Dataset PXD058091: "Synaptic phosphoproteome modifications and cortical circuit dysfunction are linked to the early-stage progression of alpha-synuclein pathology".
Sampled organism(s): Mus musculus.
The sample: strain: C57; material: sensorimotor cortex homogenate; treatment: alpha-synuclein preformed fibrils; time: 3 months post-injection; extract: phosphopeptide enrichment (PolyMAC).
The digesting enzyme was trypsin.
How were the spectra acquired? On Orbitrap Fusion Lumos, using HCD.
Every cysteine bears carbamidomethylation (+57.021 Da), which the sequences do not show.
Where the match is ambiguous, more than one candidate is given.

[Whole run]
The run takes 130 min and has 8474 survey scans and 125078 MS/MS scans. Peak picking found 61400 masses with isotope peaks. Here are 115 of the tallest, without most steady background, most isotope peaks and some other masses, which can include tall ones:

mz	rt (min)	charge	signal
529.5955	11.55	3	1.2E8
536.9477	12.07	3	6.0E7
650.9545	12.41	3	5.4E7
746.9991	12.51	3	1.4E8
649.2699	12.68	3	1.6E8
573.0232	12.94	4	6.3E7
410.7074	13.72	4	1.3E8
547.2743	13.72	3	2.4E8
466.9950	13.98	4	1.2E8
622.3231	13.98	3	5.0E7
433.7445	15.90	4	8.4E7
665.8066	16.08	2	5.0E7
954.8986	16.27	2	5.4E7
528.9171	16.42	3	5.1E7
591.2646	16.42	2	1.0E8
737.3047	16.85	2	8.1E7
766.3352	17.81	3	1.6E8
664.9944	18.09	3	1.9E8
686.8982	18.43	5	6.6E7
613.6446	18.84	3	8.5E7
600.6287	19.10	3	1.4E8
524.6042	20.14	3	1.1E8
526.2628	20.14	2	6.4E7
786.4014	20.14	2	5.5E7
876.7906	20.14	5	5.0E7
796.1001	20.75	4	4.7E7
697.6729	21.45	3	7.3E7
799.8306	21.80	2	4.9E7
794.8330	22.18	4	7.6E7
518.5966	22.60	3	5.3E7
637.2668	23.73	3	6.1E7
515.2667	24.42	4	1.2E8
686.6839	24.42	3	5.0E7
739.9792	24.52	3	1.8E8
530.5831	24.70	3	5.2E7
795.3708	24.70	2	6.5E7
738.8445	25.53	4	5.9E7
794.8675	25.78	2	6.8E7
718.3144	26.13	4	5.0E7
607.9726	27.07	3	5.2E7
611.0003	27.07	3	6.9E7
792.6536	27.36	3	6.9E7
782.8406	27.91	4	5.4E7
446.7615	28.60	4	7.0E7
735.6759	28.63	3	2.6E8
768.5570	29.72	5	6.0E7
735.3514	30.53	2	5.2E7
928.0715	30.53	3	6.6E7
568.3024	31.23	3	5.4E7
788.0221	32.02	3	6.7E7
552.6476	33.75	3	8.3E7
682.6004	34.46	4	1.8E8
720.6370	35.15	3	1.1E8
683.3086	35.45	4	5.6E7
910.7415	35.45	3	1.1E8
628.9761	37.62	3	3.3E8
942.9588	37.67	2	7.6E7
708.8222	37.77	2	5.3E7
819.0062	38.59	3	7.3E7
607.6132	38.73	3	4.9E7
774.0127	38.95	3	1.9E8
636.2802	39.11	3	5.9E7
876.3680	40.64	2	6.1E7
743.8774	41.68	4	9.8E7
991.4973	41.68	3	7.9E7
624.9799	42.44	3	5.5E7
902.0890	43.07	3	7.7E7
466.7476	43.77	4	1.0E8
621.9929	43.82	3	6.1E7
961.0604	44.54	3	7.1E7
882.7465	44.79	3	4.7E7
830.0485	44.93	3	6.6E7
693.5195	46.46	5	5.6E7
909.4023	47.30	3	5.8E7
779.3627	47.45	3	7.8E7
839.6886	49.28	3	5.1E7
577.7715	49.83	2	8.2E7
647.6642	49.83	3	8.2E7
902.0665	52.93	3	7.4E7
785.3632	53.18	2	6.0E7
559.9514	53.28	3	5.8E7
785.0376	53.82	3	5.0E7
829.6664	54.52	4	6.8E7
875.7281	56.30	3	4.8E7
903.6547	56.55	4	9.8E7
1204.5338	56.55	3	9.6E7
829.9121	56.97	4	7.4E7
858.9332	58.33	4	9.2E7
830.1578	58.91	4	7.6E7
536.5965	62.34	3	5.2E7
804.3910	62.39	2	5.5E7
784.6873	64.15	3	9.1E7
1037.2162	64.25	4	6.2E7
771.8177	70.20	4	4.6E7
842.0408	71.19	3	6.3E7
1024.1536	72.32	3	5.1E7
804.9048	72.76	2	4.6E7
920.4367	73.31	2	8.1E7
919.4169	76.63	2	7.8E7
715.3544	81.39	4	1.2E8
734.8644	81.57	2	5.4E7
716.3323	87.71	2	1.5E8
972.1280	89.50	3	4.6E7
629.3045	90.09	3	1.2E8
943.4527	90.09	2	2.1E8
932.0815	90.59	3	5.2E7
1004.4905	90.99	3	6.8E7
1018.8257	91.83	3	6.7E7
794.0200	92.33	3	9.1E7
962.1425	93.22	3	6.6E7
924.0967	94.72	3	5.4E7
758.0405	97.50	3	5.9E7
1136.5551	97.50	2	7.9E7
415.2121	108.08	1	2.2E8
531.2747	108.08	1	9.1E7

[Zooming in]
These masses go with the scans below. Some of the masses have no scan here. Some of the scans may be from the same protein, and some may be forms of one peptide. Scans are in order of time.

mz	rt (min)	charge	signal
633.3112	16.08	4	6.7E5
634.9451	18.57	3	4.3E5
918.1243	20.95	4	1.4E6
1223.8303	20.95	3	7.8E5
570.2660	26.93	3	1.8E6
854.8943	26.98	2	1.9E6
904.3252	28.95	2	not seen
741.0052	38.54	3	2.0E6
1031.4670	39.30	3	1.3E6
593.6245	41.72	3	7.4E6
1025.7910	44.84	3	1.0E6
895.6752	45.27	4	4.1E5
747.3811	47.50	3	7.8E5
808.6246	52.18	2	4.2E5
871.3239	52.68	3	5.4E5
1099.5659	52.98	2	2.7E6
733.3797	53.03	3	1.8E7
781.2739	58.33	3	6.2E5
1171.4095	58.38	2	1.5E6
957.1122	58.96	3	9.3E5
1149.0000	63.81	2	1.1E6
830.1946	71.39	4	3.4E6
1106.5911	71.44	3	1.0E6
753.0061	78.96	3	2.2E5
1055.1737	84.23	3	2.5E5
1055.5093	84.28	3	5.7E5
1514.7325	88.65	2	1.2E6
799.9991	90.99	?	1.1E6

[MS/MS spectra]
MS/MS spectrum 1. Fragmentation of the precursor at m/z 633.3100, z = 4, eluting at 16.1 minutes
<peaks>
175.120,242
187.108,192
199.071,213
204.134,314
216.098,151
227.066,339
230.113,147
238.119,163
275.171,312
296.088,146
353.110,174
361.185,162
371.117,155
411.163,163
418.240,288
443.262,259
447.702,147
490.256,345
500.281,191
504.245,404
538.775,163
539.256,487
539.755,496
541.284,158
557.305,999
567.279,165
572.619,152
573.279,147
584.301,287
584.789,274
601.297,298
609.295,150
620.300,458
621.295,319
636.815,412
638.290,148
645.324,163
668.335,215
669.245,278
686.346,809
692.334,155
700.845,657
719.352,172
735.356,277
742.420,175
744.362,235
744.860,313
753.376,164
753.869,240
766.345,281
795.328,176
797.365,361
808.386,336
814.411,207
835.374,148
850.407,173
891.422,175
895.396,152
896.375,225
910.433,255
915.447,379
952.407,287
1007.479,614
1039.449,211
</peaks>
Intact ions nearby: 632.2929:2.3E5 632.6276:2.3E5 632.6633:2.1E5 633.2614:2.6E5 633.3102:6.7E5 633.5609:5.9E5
Labelled peaks:
557.305: y7+
686.346: y8+
700.845: b13++
1007.479: b9+
539.256: b15+++
636.815: b12++
504.245: b9++
915.447: y10+
808.386: b15++
621.295: y13-NH3++
204.134: y2+
744.860: b14++ iso1
275.171: y3+
601.297: b11++
669.245: b6+
735.356: b14-H2O++
443.262: y5+
753.869: y16-NH3++
744.362: b14++
668.335: y8-H2O+
199.071: b2-H2O+
814.411: y9+
187.108: y2-NH3+
500.281: y6+
850.407: b16-NH3++
753.376: y16-H2O++
411.163: b4+
692.334: b13-NH3++
216.098: int QS
609.295: int PPAQSQ
230.113: int QT
447.702: b8++
Assignment: SEGHEEKPLPPAQSQTQEGGPAAGK - confident, 99%
From: Microtubule-associated protein 6 (Map6, Q7TSJ2)

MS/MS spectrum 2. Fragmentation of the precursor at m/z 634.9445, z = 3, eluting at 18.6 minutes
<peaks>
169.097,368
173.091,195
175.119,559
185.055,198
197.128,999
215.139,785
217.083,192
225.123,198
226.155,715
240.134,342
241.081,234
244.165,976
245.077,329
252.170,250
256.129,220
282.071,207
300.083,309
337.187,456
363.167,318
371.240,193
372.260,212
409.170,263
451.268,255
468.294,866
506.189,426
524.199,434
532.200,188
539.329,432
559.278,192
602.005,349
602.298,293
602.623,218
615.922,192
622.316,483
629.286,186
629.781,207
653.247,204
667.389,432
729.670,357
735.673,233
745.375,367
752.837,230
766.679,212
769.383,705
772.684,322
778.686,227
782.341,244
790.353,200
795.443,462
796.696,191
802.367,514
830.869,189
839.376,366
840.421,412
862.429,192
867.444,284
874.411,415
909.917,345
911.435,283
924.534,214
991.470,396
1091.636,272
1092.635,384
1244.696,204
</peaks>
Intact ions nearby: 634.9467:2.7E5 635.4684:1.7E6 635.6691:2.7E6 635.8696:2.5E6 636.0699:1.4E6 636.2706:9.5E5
Labelled peaks:
226.155: b2+
769.383: y7+
175.119: y1+
622.316: y6+
840.421: y8+
790.353: y15-H3PO4++
532.200: b9++
Assignment: KPNSMSS(ph)NHAFSTSATR - doubtful, 30%; KPNS(ph)MSSNHAFSTSATR - doubtful, 30%; KPNSMS(ph)SNHAFSTSATR - doubtful, 25%
Localization is not certain.
From: Neurotensin receptor type 1 (Ntsr1, O88319)

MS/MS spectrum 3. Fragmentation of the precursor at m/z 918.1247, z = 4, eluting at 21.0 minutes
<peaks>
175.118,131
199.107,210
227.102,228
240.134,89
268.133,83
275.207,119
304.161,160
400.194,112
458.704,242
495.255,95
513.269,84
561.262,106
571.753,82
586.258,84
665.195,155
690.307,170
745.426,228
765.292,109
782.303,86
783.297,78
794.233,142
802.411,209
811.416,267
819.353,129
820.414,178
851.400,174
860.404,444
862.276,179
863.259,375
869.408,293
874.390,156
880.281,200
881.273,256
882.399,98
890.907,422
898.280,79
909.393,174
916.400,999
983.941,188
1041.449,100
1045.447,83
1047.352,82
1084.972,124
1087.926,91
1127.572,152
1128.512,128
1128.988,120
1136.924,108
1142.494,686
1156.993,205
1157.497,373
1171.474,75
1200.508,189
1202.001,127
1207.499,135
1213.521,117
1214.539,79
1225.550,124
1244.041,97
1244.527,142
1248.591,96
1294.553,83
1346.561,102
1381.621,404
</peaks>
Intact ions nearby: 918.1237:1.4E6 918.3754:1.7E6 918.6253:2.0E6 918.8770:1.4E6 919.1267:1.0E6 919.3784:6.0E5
Labelled peaks:
916.400: y7+
1142.494: y9+
890.907: y15++
1381.621: y12+
1157.497: y21++ iso1
881.273: b7-NH3+
458.704: y7++
227.102: int PE
199.107: int PE-CO
1156.993: y21++
880.281: b7-H2O+
1200.508: y22++
983.941: y17++
690.307: y5+
304.161: y2+
665.195: b5-NH3+
794.233: b6-NH3+
175.118: y1+
819.353: y6+
1084.972: y19++
1213.521: y10+
400.194: int DQR
561.262: y4+
1041.449: y18++
882.399: y15-NH3++
1244.041: y23++
240.134: int PAA
1045.447: y8+
1294.553: y24++
571.753: y9++
898.280: b7+
Assignment: QRS(ph)DDESPSTSSGSSDADQRDPAAPEPEEQEER - fairly confident, 95%
From: Ubiquitin-conjugating enzyme E2 E3 (Ube2e3, P52483)

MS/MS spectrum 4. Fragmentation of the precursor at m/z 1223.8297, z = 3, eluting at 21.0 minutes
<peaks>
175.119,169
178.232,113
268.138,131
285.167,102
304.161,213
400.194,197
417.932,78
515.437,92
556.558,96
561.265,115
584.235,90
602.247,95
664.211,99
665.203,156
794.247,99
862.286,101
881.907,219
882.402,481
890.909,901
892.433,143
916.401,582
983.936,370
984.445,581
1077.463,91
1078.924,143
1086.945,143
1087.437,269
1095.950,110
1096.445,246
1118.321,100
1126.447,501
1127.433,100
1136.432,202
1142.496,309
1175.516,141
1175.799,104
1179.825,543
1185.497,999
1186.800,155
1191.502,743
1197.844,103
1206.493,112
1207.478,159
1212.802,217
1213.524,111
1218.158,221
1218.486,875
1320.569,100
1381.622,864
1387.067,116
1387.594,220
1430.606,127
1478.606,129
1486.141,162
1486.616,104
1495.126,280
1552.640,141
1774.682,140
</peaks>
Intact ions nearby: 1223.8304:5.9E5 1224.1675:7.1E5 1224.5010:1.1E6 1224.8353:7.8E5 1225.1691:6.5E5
Labelled peaks:
890.909: y15++
1218.486: p-NH3+++ iso1
1381.622: y12+
1191.502: y22-H2O++
916.401: y7+
984.445: y17++ iso1
882.402: y15-NH3++
983.936: y17++
1142.496: y9+
1096.445: b21-H3PO4++ iso1
1218.158: p-NH3+++
881.907: y15-H2O++
304.161: y2+
1136.432: b21-NH3++
400.194: int DQR
175.119: y1+
268.138: b2-NH3+
561.265: y4+
1213.524: y10+
1095.950: b21-H3PO4++
285.167: b2+
602.247: b5+
584.235: b5-H2O+
Assignment: QRSDDES(ph)PSTSSGSSDADQRDPAAPEPEEQEER - doubtful, 30%; QRS(ph)DDESPSTSSGSSDADQRDPAAPEPEEQEER - doubtful, 20%; QRSDDESPSTSSGS(ph)SDADQRDPAAPEPEEQEER - doubtful, 10%; QRSDDESPSTSS(ph)GSSDADQRDPAAPEPEEQEER - doubtful, 5%; other - doubtful, 35%
Localization is not certain.
From: Ubiquitin-conjugating enzyme E2 E3 (Ube2e3, P52483), if the peptide is right

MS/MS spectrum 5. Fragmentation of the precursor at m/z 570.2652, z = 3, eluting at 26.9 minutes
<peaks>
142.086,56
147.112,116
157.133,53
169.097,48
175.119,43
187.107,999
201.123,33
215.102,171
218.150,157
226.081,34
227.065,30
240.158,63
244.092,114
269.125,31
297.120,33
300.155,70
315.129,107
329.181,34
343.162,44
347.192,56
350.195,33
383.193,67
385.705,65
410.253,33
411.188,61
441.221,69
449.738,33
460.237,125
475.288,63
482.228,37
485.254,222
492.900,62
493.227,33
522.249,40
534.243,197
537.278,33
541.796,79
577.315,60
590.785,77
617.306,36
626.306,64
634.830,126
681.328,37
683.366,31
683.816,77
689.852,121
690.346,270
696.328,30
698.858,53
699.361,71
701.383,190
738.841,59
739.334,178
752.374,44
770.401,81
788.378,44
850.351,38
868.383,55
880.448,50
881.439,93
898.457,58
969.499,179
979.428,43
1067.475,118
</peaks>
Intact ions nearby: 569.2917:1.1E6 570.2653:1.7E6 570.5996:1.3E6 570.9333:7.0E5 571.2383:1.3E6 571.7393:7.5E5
Labelled peaks:
187.107: a2+
485.254: y9-H3PO4++
534.243: y9++
701.383: y6+
969.499: y9-H3PO4+
739.334: y13-NH3++
215.102: b2+
218.150: y2+
634.830: y12-H3PO4++
1067.475: y9+
147.112: y1+
244.092: int QD
315.129: int QDA
770.401: y7-H3PO4+
541.796: y10-H3PO4++
590.785: y10++
683.816: y12++
699.361: y13-H3PO4++ iso1
300.155: int DAI
385.705: y7-H3PO4++
626.306: y11++
475.288: y4+
577.315: y11-H3PO4++
738.841: y13-H2O++
898.457: y8-H3PO4+
347.192: y3+
868.383: y7+
698.858: y13-H3PO4++
343.162: b3+
788.378: y14-H2O++
329.181: y3-H2O+
201.123: y2-NH3+
449.738: y8-H3PO4++
683.366: y6-H2O+
696.328: b7-NH3+
Assignment: DVQDAIAQS(ph)PEKEAK - confident, 99%
From: SAFB-like transcription modulator (Sltm, Q8CH25)

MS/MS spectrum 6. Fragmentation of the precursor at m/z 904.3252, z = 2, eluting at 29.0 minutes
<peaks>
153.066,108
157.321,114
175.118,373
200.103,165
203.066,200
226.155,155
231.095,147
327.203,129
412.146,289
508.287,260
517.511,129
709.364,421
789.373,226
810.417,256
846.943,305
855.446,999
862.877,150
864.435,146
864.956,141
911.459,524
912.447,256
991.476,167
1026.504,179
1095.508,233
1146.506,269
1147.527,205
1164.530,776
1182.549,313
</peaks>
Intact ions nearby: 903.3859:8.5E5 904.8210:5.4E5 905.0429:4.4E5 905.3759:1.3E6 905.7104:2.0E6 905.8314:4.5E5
Labelled peaks:
911.459: y8+
709.364: y6+
175.118: y1+
1182.549: y11-H3PO4+
508.287: y4+
810.417: y7+
1095.508: y10-H3PO4+
203.066: b2+
Assignment: SDGS(ph)TSS(ph)DTTSNSFVR - tentative, 60%; SDGST(ph)SS(ph)DTTSNSFVR - doubtful, 20%; SDGS(ph)TS(ph)SDTTSNSFVR - doubtful, 5%; other - doubtful, 15%
Localization is not certain.
From: Voltage-dependent L-type calcium channel subunit beta-1 (Cacnb1, Q8R3Z5) (or a close relative)

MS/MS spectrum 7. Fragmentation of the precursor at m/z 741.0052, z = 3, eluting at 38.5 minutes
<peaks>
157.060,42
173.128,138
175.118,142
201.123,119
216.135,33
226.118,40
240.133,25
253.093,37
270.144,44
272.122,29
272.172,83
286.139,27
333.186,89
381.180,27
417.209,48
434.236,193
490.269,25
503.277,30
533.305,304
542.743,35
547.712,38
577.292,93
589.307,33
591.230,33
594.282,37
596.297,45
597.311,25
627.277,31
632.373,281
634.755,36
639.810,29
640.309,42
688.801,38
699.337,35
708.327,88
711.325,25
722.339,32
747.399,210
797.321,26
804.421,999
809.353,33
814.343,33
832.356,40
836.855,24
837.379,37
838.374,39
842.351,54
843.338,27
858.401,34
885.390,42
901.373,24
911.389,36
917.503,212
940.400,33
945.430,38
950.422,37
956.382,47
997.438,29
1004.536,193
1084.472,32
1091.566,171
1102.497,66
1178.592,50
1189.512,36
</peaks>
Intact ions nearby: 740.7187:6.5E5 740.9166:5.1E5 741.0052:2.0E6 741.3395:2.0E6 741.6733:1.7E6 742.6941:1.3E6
Labelled peaks:
804.421: y8+
533.305: y5+
632.373: y6+
917.503: y9+
747.399: y7+
434.236: y4+
1004.536: y10+
1091.566: y11+
175.118: y1+
173.128: a2+
201.123: b2+
333.186: y3+
1178.592: y12+
417.209: y4-NH3+
956.382: b9+
270.144: b3-H2O+
885.390: b18-H2O++
945.430: b10-H3PO4+
858.401: b9-H3PO4+
216.135: int SK
503.277: b5+
272.122: int GDV
286.139: int LGD
Assignment: LSSSKS(ph)GDNSSSSLGDVVTGTR - tentative, 55%; LSS(ph)SKSGDNSSSSLGDVVTGTR - doubtful, 25%; LSSS(ph)KSGDNSSSSLGDVVTGTR - doubtful, 10%
Localization is not certain.
From: Voltage-dependent L-type calcium channel subunit beta-1 (Cacnb1, Q8R3Z5)

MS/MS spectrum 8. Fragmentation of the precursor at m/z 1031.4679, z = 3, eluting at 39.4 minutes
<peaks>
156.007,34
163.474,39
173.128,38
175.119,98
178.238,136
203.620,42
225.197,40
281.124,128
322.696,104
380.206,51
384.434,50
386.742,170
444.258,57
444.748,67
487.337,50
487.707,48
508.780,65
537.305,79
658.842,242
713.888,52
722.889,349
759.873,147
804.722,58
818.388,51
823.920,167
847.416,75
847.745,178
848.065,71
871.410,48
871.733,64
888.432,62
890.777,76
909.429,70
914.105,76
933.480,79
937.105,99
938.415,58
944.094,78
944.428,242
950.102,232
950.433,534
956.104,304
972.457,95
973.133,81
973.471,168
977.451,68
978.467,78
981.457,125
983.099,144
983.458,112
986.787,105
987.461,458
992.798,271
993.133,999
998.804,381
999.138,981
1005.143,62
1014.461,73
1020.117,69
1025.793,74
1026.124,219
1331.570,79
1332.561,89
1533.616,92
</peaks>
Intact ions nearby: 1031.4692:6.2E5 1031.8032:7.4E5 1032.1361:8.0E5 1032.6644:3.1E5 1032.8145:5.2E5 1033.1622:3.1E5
Labelled peaks:
999.138: p-H3PO4+++ iso1
998.804: p-H3PO4+++
722.889: y12++
1026.124: p-NH3+++ iso1
386.742: y6++
973.471: y17++
823.920: y14++
914.105: y24+++
1025.793: p-NH3+++
508.780: y8++
444.258: y7++
713.888: y12-H2O++
487.337: y4+
Assignment: QGS(ph)AESYTSRPSDSDVSLEEDREALRK - tentative, 45%; QGSAES(ph)YTSRPSDSDVSLEEDREALRK - doubtful, 20%; QGSAESY(ph)TSRPSDSDVSLEEDREALRK - doubtful, 15%; QGSAESYTS(ph)RPSDSDVSLEEDREALRK - doubtful, 5%; other - doubtful, 15%
Localization is not certain.
From: Voltage-dependent L-type calcium channel subunit beta-1 (Cacnb1, Q8R3Z5)

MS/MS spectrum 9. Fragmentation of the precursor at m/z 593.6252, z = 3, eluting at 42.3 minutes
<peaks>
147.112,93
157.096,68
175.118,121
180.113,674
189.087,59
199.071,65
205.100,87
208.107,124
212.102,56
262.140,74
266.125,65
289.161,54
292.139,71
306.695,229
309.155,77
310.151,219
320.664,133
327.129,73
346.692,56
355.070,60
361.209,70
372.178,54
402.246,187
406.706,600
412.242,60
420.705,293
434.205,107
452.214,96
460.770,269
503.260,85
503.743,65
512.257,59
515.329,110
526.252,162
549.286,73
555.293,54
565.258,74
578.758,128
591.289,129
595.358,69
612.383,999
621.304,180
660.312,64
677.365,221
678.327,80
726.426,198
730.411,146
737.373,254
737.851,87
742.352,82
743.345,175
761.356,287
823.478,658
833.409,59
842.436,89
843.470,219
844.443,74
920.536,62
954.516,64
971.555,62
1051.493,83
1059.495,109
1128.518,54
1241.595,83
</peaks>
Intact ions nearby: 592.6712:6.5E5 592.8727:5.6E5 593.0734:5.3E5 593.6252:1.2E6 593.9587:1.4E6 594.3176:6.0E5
Labelled peaks:
612.383: y5+
823.478: y7+
761.356: b8-H3PO4+
460.770: y8++
306.695: y5++
310.151: b3+
726.426: y6+
402.246: y3+
591.289: b6+
175.118: y1+
515.329: y4+
678.327: b7+
309.155: int PPN
292.139: b3-H2O+
595.358: y5-NH3+
660.312: b7-H2O+
920.536: y8+
412.242: y7++
212.102: int PN
289.161: y2+
Assignment: ATHPPSST(ph)PPNPLLNR - leaning, 75%; ATHPPSS(ph)TPPNPLLNR - doubtful, 20%
Localization is not certain.
From: Voltage-dependent L-type calcium channel subunit beta-1 (Cacnb1, Q8R3Z5)

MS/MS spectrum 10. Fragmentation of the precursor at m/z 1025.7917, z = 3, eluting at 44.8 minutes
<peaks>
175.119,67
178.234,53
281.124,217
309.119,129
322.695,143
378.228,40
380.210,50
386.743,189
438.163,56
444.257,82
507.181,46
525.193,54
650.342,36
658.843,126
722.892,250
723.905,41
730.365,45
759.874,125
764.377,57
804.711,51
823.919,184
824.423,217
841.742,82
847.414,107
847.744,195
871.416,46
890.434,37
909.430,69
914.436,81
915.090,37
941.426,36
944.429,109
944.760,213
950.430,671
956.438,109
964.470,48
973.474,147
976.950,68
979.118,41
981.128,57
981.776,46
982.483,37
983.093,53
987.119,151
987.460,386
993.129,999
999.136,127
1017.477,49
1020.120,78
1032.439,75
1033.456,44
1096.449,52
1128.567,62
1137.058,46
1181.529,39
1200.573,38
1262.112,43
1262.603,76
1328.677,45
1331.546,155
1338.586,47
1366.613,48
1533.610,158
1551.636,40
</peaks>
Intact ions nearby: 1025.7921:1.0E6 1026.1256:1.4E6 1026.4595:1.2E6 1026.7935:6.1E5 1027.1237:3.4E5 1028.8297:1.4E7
Labelled peaks:
993.129: p-H3PO4+++
722.892: y12++
824.423: y14++ iso1
386.743: y6++
823.919: y14++
1533.610: b15-H3PO4+
1331.546: b13-H3PO4+
973.474: y17++
309.119: b4-H3PO4+
444.257: y7++
1020.120: p-NH3+++
1262.603: y22-NH3++ iso1
1032.439: b10-H3PO4+
1128.567: y9-NH3+
438.163: b5-H3PO4+
525.193: b6-H3PO4+
964.470: y17-H2O++
1137.058: y20-NH3++
1328.677: y11-NH3+
1262.112: y22-NH3++
378.228: y6-NH3++
Assignment: (pyro)-QGS(ph)AESYTSRPSDSDVSLEEDREALRK - tentative, 50%; (pyro)-QGSAES(ph)YTSRPSDSDVSLEEDREALRK - doubtful, 20%; (pyro)-QGSAESYTS(ph)RPSDSDVSLEEDREALRK - doubtful, 5%; (pyro)-QGSAESYT(ph)SRPSDSDVSLEEDREALRK - doubtful, 5%; other - doubtful, 20%
Localization is not certain.
From: Voltage-dependent L-type calcium channel subunit beta-1 (Cacnb1, Q8R3Z5)

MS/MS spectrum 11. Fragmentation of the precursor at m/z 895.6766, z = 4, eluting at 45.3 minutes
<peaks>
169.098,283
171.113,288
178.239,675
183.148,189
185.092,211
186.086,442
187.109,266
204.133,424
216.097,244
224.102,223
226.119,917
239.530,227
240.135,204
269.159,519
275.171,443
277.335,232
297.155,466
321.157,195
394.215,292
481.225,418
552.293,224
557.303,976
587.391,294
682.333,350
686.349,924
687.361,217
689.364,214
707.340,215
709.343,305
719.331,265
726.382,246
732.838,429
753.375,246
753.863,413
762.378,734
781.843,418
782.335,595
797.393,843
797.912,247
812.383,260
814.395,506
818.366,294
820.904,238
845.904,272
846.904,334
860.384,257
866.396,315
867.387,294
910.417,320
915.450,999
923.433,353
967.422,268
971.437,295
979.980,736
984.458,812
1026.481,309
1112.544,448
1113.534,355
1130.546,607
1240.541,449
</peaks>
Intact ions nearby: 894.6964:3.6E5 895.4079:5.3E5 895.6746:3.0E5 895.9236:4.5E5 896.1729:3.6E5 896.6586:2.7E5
Compared with scan 1, this peptide measures about 1049.47 Da heavier. Recurring here: that scan's y2+, y3+, y7+, y8+ and y10+.
Labelled peaks:
915.450: y10+
557.303: y7+
686.349: y8+
226.119: b3+
979.980: b18-H3PO4++
762.378: y16++
1130.546: y12+
269.159: a4+
814.395: b8+
297.155: b4+
1112.544: y12-H2O+
275.171: y3+
204.133: y2+
753.863: y16-NH3++
1113.534: y12-NH3+
923.433: b17-H3PO4++
1026.481: y11-NH3+
169.098: int PA
187.109: y2-NH3+
753.375: y16-H2O++
216.097: int QS
240.135: int PAA
Assignment: AGPAWMVTRS(ph)EGHEEKPLPPAQSQTQEGGPAAGK - tentative, 55%; AGPAWMVT(ph)RSEGHEEKPLPPAQSQTQEGGPAAGK - doubtful, 35%
Localization is not certain.
From: Microtubule-associated protein 6 (Map6, Q7TSJ2)

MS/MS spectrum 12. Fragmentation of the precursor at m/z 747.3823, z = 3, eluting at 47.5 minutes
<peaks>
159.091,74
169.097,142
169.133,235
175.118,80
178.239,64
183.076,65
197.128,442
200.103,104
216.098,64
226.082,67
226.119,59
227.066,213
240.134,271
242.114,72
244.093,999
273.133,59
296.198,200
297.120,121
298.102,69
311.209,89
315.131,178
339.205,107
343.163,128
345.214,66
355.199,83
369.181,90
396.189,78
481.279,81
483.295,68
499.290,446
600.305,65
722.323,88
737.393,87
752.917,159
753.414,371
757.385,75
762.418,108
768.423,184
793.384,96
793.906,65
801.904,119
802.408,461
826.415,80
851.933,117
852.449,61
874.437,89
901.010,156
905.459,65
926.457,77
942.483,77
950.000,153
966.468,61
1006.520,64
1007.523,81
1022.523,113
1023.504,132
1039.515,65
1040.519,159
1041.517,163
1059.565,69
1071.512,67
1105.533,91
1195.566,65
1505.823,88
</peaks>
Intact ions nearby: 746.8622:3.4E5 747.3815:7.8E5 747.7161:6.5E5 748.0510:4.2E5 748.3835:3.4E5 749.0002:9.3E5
Labelled peaks:
244.093: b2+
499.290: y5+
227.066: b2-NH3+
296.198: int VPV
768.423: y8+
752.917: y16-H3PO4++
343.163: b3+
801.904: y16++
1022.523: y11-H3PO4+
793.384: y16-NH3++
355.199: int PGSL
481.279: y5-H2O+
242.114: int PGS
483.295: int PGSLK
226.082: b2-H2O+
345.214: y3+
216.098: a2+
226.119: int APG
Assignment: DQVPVVPGSLKGQS(ph)PTAPGPTK - fairly confident, 90%
From: Microtubule-associated protein 6 (Map6, Q7TSJ2)

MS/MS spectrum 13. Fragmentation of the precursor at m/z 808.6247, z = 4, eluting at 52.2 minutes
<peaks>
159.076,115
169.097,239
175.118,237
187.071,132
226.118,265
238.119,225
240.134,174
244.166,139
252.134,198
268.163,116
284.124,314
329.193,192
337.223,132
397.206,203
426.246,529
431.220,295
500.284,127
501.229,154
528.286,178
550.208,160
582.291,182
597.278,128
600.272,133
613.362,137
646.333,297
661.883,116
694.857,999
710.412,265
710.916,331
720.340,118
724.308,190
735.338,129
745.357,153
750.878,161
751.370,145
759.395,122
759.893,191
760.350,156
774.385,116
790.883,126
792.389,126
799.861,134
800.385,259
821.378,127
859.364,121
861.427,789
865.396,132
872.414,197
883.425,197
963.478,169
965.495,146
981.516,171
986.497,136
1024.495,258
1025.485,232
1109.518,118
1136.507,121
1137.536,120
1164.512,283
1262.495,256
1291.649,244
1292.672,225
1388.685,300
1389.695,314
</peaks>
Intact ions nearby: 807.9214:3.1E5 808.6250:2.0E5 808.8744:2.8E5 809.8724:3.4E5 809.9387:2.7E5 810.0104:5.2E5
Labelled peaks:
694.857: y13++
861.427: y8+
426.246: y4+
284.124: int PGE
1389.695: y13+ iso1
1388.685: y13+
646.333: y12++
431.220: y8++
1164.512: b11-H3PO4+
226.118: int QP
800.385: y22+++
1024.495: y9+
1262.495: b11+
1291.649: y12+
175.118: y1+
397.206: int PGEL
252.134: int PPG
872.414: b9-H3PO4+
329.193: y3+
724.308: b14-H3PO4++
582.291: int PGELGQ
550.208: b10++
501.229: b10-H3PO4++
187.071: int GE
735.338: b8-H3PO4+
268.163: int PGL
159.076: int TG
Assignment: ATGEHAS(ph)VHEYPGELGQPPGLYPSNHPPGR - tentative, 55%; AT(ph)GEHASVHEYPGELGQPPGLYPSNHPPGR - doubtful, 35%
Localization is not certain.
From: a variant or close relative of Voltage-dependent L-type calcium channel subunit beta-1 (Cacnb1, Q8R3Z5)

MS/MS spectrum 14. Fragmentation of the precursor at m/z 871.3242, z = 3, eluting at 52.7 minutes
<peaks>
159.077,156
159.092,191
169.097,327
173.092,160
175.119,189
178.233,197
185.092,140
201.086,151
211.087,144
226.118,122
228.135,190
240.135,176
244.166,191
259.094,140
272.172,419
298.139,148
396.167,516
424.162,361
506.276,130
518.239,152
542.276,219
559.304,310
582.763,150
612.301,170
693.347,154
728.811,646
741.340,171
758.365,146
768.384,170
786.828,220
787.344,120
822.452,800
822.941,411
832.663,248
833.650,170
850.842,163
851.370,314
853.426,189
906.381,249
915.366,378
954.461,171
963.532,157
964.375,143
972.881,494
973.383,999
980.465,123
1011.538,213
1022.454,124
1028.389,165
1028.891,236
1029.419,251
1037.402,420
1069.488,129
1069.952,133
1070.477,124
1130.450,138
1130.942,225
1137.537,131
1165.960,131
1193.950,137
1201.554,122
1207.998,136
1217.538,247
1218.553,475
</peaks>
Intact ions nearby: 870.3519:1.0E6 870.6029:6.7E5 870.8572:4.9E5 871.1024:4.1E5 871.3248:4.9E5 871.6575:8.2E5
Labelled peaks:
973.383: y15++ iso1
728.811: y11++
972.881: y15++
1037.402: y16++
915.366: y14++
559.304: y4+
1028.891: y16-NH3++
1130.942: y17++ iso1
542.276: y4-NH3+
159.092: W immonium
175.119: y1+
1028.389: y16-H2O++
850.842: y13++
518.239: y8++
582.763: y9++
758.365: y6-NH3+
964.375: y15-NH3++
1130.450: y17++
Assignment: QGS(ph)WEDEEDYEEEMTDNRNR - confident, 99%
From: Voltage-dependent L-type calcium channel subunit beta-1 (Cacnb1, Q8R3Z5)

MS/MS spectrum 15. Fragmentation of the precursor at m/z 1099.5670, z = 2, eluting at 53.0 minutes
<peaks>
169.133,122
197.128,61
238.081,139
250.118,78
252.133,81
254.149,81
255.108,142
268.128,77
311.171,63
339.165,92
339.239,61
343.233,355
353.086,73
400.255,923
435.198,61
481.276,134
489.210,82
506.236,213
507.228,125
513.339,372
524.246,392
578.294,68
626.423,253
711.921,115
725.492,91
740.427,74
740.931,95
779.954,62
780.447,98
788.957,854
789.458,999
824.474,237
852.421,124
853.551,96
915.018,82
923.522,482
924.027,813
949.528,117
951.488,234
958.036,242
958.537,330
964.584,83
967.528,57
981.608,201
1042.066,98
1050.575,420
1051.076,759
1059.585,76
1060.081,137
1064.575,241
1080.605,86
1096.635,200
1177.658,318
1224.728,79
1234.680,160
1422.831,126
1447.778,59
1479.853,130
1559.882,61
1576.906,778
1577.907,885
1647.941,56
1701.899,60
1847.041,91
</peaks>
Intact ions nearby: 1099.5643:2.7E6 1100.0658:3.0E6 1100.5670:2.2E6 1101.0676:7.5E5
Labelled peaks:
789.458: y16++ iso1
400.255: y4+
1577.907: y16+ iso1
788.957: y16++
924.027: y19++ iso1
1576.906: y16+
1051.076: p-H3PO4++ iso1
923.522: y19++
1050.575: p-H3PO4++
524.246: b6-H3PO4+
513.339: y5+
343.233: y3+
958.537: y20-H3PO4++ iso1
626.423: y6+
958.036: y20-H3PO4++
824.474: y17++
981.608: y10+
1096.635: y11+
255.108: b3-H3PO4+
481.276: int PGPTK
1479.853: y15+
1422.831: y14+
169.133: int PV-CO
711.921: y14++
780.447: y16-NH3++
853.551: y9+
740.931: y15++ iso1
725.492: y7+
964.584: y10-NH3+
915.018: y19-NH3++
252.133: int PGP
254.149: int GPV
1224.728: y12+
740.427: y15++
353.086: b3+
779.954: y16-H2O++
1559.882: y16-NH3+
197.128: int PV
1647.941: y17+
Assignment: GQS(ph)PTAPGPTKDQGAVLLGPVK - confident, 99%
From: Microtubule-associated protein 6 (Map6, Q7TSJ2)

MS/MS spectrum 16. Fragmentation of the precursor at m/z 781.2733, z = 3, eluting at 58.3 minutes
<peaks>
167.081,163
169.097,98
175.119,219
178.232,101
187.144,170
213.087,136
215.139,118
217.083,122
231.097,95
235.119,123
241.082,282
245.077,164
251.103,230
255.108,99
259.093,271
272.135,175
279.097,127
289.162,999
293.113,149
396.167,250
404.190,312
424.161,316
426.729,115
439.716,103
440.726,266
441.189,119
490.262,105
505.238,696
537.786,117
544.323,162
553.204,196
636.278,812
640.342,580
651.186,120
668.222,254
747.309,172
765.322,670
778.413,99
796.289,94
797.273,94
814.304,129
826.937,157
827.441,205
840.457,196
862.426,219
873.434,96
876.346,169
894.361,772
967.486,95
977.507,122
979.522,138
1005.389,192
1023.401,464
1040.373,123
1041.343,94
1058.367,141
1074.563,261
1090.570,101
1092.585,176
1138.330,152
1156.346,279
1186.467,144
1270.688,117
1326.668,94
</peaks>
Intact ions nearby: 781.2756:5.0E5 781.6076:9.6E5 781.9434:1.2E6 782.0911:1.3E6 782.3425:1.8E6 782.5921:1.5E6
Labelled peaks:
289.162: y2+
636.278: y5+
894.361: y7+
505.238: y4+
765.322: y6+
1023.401: y8+
404.190: y3+
241.082: int EE-H2O
1156.346: b9+
259.093: int EE
251.103: int DY-CO
175.119: y1+
1005.389: y8-H2O+
272.135: y2-NH3+
747.309: y6-H2O+
876.346: y7-H2O+
245.077: int ED
1138.330: b9-H2O+
293.113: int YE
1186.467: y9+
1058.367: b9-H3PO4+
814.304: b7-H3PO4+
279.097: int DY
217.083: int TD
651.186: b5-NH3+
441.189: b4-H3PO4+
255.108: b3-H3PO4+
231.097: int EE-CO
Assignment: QGS(ph)WEDEEDYEEEMTDNR - confident, 99%
From: Voltage-dependent L-type calcium channel subunit beta-1 (Cacnb1, Q8R3Z5)

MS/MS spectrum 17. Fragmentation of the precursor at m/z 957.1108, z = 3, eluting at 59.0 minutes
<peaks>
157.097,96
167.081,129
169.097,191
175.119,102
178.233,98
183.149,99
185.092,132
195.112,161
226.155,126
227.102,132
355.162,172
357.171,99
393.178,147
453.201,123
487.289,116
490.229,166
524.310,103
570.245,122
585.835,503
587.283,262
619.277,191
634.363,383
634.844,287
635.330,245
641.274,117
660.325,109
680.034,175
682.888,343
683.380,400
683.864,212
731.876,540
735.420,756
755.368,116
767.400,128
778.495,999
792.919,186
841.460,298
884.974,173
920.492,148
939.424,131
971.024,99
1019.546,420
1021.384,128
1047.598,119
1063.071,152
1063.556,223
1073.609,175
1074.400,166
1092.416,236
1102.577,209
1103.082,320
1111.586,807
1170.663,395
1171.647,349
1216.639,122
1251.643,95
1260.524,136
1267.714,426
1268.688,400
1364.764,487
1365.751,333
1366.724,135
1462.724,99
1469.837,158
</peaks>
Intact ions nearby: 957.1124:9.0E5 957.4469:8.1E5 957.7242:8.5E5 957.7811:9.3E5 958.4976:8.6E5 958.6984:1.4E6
Labelled peaks:
778.495: y7+
731.876: y13++
585.835: y11-H3PO4++
1364.764: y13-H3PO4+
1267.714: y12-H3PO4+
1170.663: y11-H3PO4+
634.363: y12-H3PO4++
682.888: y13-H3PO4++
1092.416: b15+
1073.609: y10-H3PO4+
1074.400: b15-H2O+
1260.524: b17+
1021.384: b14+
226.155: y2-H2O+
Assignment: SGDSSGSGSGGGGAAPAFPPPPES(ph)PPALRPK - fairly confident, 90%
From: Voltage-dependent calcium channel beta subunit-associated regulatory protein (Cbarp, Q66L44)

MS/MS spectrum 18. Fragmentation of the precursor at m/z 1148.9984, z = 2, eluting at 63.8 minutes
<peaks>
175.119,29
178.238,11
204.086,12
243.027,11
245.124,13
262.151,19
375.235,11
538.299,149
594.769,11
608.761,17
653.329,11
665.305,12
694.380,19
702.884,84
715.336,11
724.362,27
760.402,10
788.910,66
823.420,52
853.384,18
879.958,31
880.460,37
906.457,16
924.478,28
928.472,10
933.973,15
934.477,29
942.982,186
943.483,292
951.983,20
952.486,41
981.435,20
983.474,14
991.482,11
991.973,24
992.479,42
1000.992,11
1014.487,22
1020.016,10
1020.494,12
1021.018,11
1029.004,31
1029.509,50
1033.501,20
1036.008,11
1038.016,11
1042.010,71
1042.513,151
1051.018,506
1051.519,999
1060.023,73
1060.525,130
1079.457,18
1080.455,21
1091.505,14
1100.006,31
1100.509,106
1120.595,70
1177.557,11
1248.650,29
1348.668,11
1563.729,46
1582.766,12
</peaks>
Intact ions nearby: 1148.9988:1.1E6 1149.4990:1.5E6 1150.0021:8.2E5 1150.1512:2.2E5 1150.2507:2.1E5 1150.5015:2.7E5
Labelled peaks:
538.299: y4+
702.884: y12++
1120.595: y10+
788.910: y14++
823.420: y7+
992.479: y18-H2O++ iso1
952.486: y18-H3PO4++ iso1
880.460: y16-H3PO4++ iso1
879.958: y16-H3PO4++
1100.006: p-H3PO4++
1248.650: y11+
175.119: y1+
924.478: y8+
724.362: y6+
991.973: y18-H2O++
951.983: y18-H3PO4++
694.380: y12-NH3++
262.151: y2+
906.457: y8-H2O+
245.124: y2-NH3+
375.235: y3+
653.329: y5+
760.402: y13++
Assignment: T(ph)DGSIS(ph)GDRQPVTVADYISR - tentative, 55%; TDGS(ph)IS(ph)GDRQPVTVADYISR - doubtful, 35%; T(ph)DGS(ph)ISGDRQPVTVADYISR - doubtful, 5%
Localization is not certain.
From: RNA-binding protein FXR2 (Fxr2, Q9WVR4)

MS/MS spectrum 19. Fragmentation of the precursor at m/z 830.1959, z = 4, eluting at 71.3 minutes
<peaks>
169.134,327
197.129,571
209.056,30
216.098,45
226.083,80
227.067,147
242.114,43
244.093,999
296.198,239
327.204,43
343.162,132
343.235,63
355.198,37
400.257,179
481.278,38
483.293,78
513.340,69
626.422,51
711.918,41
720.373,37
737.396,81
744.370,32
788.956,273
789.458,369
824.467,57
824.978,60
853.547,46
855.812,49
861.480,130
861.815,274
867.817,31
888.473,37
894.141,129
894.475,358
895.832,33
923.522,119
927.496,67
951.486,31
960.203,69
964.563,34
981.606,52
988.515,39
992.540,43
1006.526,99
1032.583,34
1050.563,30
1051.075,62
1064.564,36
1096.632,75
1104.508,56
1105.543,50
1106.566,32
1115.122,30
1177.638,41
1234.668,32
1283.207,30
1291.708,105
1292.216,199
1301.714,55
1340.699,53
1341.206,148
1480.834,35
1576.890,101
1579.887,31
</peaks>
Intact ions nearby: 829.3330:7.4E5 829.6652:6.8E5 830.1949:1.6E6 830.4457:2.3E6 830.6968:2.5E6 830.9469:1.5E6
Relative to scan 12, the neutral mass is about 1077.63 Da heavier. The peaks in common include scan 12's b2+ and b3+. Moved by the same mass, divided by the ion's charge: that scan's y5+ to 1576.890 (y16+ here), y16++ to 1340.699 (y27++ here).
Labelled peaks:
244.093: b2+
197.129: int VP
789.458: y16++ iso1
894.475: y27+++ iso1
169.134: int VP-CO
788.956: y16++
296.198: int VPV
1292.216: y27-H3PO4++ iso1
400.257: y4+
1341.206: y27++ iso1
227.067: b2-NH3+
343.162: b3+
894.141: y27+++
923.522: y19++
1291.708: y27-H3PO4++
1576.890: y16+
226.083: b2-H2O+
483.293: int PGSLK
1096.632: y11+
513.340: y5+
960.203: y29+++
343.235: y3+
824.467: y17++
1340.699: y27++
981.606: y10+
626.422: y6+
853.547: y9+
216.098: a2+
992.540: b10+
327.204: int PTK
242.114: int PGS
1177.638: b12+
711.918: y14++
481.278: int PGPTK
355.198: int PGSL
964.563: y10-NH3+
1050.563: y22-H3PO4++
Assignment: DQVPVVPGSLKGQS(ph)PTAPGPTKDQGAVLLGPVK - confident, 98%
From: Microtubule-associated protein 6 (Map6, Q7TSJ2)

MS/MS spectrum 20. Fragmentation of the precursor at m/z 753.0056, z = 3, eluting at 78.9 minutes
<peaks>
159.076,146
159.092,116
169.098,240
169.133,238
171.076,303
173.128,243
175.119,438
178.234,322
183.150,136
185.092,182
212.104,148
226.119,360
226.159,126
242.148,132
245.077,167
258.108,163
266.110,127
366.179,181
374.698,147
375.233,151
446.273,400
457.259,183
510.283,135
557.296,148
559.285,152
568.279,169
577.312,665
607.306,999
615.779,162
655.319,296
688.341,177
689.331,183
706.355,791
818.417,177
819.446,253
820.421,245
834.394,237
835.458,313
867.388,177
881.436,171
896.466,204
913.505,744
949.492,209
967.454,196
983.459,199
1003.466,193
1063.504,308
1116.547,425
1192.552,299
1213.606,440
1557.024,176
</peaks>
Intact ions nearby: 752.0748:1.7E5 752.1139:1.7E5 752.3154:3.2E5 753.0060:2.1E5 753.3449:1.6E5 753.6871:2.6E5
Labelled peaks:
706.355: y6+
577.312: y5+
175.119: y1+
446.273: y4+
1063.504: y9+
171.076: b2-H2O+
1192.552: y10+
819.446: y7+
689.331: y6-NH3+
688.341: y6-H2O+
258.108: b3-H2O+
375.233: y3+
557.296: b6+
Assignment: TSSPAIQNS(ph)VEDELEMATVR - tentative, 50%; TSS(ph)PAIQNSVEDELEMATVR - doubtful, 20%; TS(ph)SPAIQNSVEDELEMATVR - doubtful, 15%; other - doubtful, 15%
Localization is not certain.
From: Kv channel-interacting protein 4 (Kcnip4, Q6PHZ8)

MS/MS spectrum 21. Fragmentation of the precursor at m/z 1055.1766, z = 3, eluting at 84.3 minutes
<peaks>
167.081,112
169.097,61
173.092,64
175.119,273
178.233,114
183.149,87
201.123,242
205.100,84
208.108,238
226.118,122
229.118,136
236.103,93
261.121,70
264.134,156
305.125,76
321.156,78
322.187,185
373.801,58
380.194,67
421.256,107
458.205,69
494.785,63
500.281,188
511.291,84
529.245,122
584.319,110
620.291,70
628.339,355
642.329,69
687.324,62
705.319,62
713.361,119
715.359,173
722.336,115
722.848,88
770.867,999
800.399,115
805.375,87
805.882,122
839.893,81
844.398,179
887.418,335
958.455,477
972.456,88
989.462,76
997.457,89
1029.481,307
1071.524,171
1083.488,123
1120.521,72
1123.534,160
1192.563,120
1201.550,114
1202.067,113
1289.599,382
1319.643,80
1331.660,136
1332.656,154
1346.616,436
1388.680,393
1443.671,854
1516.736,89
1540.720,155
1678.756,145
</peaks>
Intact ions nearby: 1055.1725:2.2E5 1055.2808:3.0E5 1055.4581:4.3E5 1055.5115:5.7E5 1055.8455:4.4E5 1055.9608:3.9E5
Labelled peaks:
958.455: y9+
1388.680: y13+
628.339: y5+
887.418: y8+
175.119: y1+
500.281: y4+
1332.656: y12+ iso1
1331.660: y12+
529.245: b6-H3PO4+
713.361: b8-H3PO4+
1516.736: y14+
642.329: b7-H3PO4+
458.205: b5-H3PO4+
Assignment: T(ph)MATAALAASPAPVSNLQGPYLASGDQPLDR - tentative, 45%; TMATAALAAS(ph)PAPVSNLQGPYLASGDQPLDR - doubtful, 25%; TMAT(ph)AALAASPAPVSNLQGPYLASGDQPLDR - doubtful, 15%
Localization is not certain.
From: Voltage-dependent L-type calcium channel subunit beta-1 (Cacnb1, Q8R3Z5)

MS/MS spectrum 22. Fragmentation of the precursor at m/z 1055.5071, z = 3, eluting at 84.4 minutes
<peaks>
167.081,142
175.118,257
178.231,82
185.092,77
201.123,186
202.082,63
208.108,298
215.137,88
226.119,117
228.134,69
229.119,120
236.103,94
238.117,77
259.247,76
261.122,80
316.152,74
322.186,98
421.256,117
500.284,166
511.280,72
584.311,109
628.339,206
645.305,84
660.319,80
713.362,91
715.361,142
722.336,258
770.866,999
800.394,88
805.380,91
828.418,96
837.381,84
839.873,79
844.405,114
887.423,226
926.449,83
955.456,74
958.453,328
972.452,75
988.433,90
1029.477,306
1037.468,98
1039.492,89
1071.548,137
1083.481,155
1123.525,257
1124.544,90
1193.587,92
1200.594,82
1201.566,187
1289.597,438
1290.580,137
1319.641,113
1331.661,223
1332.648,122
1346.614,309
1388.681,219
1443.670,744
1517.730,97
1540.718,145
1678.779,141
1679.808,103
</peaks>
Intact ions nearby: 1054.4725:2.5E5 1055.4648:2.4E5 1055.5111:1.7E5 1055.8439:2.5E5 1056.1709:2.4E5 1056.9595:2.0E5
Labelled peaks:
958.453: y9+
175.118: y1+
887.423: y8+
1331.661: y12+
1388.681: y13+
628.339: y5+
500.284: y4+
1071.548: y10+
1517.730: y14+
713.362: b8-H3PO4+
800.394: y7+
Assignment: T(ph)MATAALAASPAPVSNLQ(deam)GPYLASGDQPLDR - doubtful, 30%; T(ph)MATAALAASPAPVSNLQGPYLASGDQPLDR selected as M+1 - doubtful, 20%; T(ph)MATAALAASPAPVSN(deam)LQGPYLASGDQPLDR - doubtful, 20%; TMAT(ph)AALAASPAPVSNLQGPYLASGDQPLDR selected as M+1 - doubtful, 10%; other - doubtful, 20%
From: Voltage-dependent L-type calcium channel subunit beta-1 (Cacnb1, Q8R3Z5), if the peptide is right

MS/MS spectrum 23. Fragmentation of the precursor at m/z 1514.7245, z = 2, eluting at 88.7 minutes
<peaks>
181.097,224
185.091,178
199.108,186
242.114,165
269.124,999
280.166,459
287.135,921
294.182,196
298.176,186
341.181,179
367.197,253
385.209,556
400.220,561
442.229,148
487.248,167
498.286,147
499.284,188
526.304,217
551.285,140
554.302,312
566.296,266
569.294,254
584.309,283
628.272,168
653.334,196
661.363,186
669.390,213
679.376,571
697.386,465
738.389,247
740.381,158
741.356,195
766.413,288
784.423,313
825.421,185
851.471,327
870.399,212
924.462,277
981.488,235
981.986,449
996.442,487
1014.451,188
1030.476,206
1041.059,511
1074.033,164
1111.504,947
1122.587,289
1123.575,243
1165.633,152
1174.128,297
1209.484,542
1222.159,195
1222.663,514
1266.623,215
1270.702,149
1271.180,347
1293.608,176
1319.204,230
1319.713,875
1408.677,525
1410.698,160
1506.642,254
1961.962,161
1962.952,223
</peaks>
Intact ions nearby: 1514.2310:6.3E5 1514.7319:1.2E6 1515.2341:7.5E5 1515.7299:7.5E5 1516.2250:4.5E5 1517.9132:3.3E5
Labelled peaks:
269.124: b3-H2O+
1111.504: y10-H3PO4+
287.135: b3+
679.376: b7-H2O+
400.220: b4+
385.209: int PTVS
1209.484: y10+
1408.677: y13-H3PO4+
697.386: b7+
280.166: int PTV-H2O
981.986: y18-H3PO4++ iso1
784.423: b8+
554.302: int PPVM(ox)I
766.413: b8-H2O+
569.294: int PTVSPS
1506.642: y13+
981.488: y18-H3PO4++
1962.952: y18-H3PO4+ iso1
669.390: a7+
1030.476: y18++
294.182: int PPV
741.356: int PHTEYI
1014.451: y9-H3PO4+
298.176: int PTV
185.091: y2-H3PO4+
628.272: int PHTEY
242.114: y3-H3PO4+
1961.962: y18-H3PO4+
Assignment: GTQLPTVSPSPPVM(ox)IPTVPHTEYIEGS(ph)P selected as M+1 - tentative, 60%; GTQLPTVSPSPPVM(ox)IPTVPHT(ph)EYIEGSP selected as M+1 - doubtful, 25%
Localization is not certain.
From: Microtubule-associated protein 6 (Map6, Q7TSJ2)

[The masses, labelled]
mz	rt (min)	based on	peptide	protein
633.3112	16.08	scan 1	SEGHEEKPLPPAQSQTQEGGPAAGK	Map6
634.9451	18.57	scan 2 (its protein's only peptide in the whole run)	KPNSMSS(ph)NHAFSTSATR (site uncertain)	Ntsr1 (rests on one peptide)
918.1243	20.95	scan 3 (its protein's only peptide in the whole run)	QRS(ph)DDESPSTSSGSSDADQRDPAAPEPEEQEER	Ube2e3 (rests on one peptide)
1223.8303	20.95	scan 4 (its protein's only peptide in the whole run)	QRSDDES(ph)PSTSSGSSDADQRDPAAPEPEEQEER (only a guess)	Ube2e3, if the peptide is right (rests on one peptide)
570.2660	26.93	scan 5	DVQDAIAQS(ph)PEKEAK	Sltm
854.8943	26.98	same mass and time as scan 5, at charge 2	DVQDAIAQS(ph)PEKEAK	Sltm
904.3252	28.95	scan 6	SDGS(ph)TSS(ph)DTTSNSFVR (site uncertain)	Cacnb1 (or a close relative)
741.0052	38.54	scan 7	LSSSKS(ph)GDNSSSSLGDVVTGTR (site uncertain)	Cacnb1
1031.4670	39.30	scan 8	QGS(ph)AESYTSRPSDSDVSLEEDREALRK (site uncertain)	Cacnb1
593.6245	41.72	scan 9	ATHPPSST(ph)PPNPLLNR (site uncertain)	Cacnb1
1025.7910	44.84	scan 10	(pyro)-QGS(ph)AESYTSRPSDSDVSLEEDREALRK (site uncertain)	Cacnb1
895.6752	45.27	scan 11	AGPAWMVTRS(ph)EGHEEKPLPPAQSQTQEGGPAAGK (site uncertain)	Map6
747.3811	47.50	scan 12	DQVPVVPGSLKGQS(ph)PTAPGPTK	Map6
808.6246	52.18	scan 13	ATGEHAS(ph)VHEYPGELGQPPGLYPSNHPPGR (site uncertain)	a variant or close relative of Cacnb1
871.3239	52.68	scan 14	QGS(ph)WEDEEDYEEEMTDNRNR	Cacnb1
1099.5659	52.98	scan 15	GQS(ph)PTAPGPTKDQGAVLLGPVK	Map6
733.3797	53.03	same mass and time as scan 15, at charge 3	GQS(ph)PTAPGPTKDQGAVLLGPVK	Map6
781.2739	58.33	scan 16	QGS(ph)WEDEEDYEEEMTDNR	Cacnb1
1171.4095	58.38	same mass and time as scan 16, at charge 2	QGS(ph)WEDEEDYEEEMTDNR	Cacnb1
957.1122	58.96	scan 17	SGDSSGSGSGGGGAAPAFPPPPES(ph)PPALRPK	Cbarp
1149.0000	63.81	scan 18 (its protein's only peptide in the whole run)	T(ph)DGSIS(ph)GDRQPVTVADYISR (site uncertain)	Fxr2 (rests on one peptide)
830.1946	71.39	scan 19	DQVPVVPGSLKGQS(ph)PTAPGPTKDQGAVLLGPVK	Map6
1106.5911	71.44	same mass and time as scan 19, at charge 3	DQVPVVPGSLKGQS(ph)PTAPGPTKDQGAVLLGPVK	Map6
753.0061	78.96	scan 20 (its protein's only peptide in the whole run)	TSSPAIQNS(ph)VEDELEMATVR (site uncertain)	Kcnip4 (rests on one peptide)
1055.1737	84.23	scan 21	T(ph)MATAALAASPAPVSNLQGPYLASGDQPLDR (site uncertain)	Cacnb1
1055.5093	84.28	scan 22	T(ph)MATAALAASPAPVSNLQ(deam)GPYLASGDQPLDR (only a guess)	Cacnb1, if the peptide is right
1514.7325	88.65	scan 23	GTQLPTVSPSPPVM(ox)IPTVPHTEYIEGS(ph)P selected as M+1 (site uncertain)	Map6
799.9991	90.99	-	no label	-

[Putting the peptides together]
- Scans 1, 11, 12, 15, 19 and 23: 6 peptides of Microtubule-associated protein 6 (Map6, Q7TSJ2). These scans cover residues 285-318, 619-651 and 879-906 of its 906 residues.
- Scans 6, 7, 8, 9, 10, 13, 14, 16 and 21: 8 peptides of Voltage-dependent L-type calcium channel subunit beta-1 (Cacnb1, Q8R3Z5) or of its close relatives. Scan 22 may belong here too.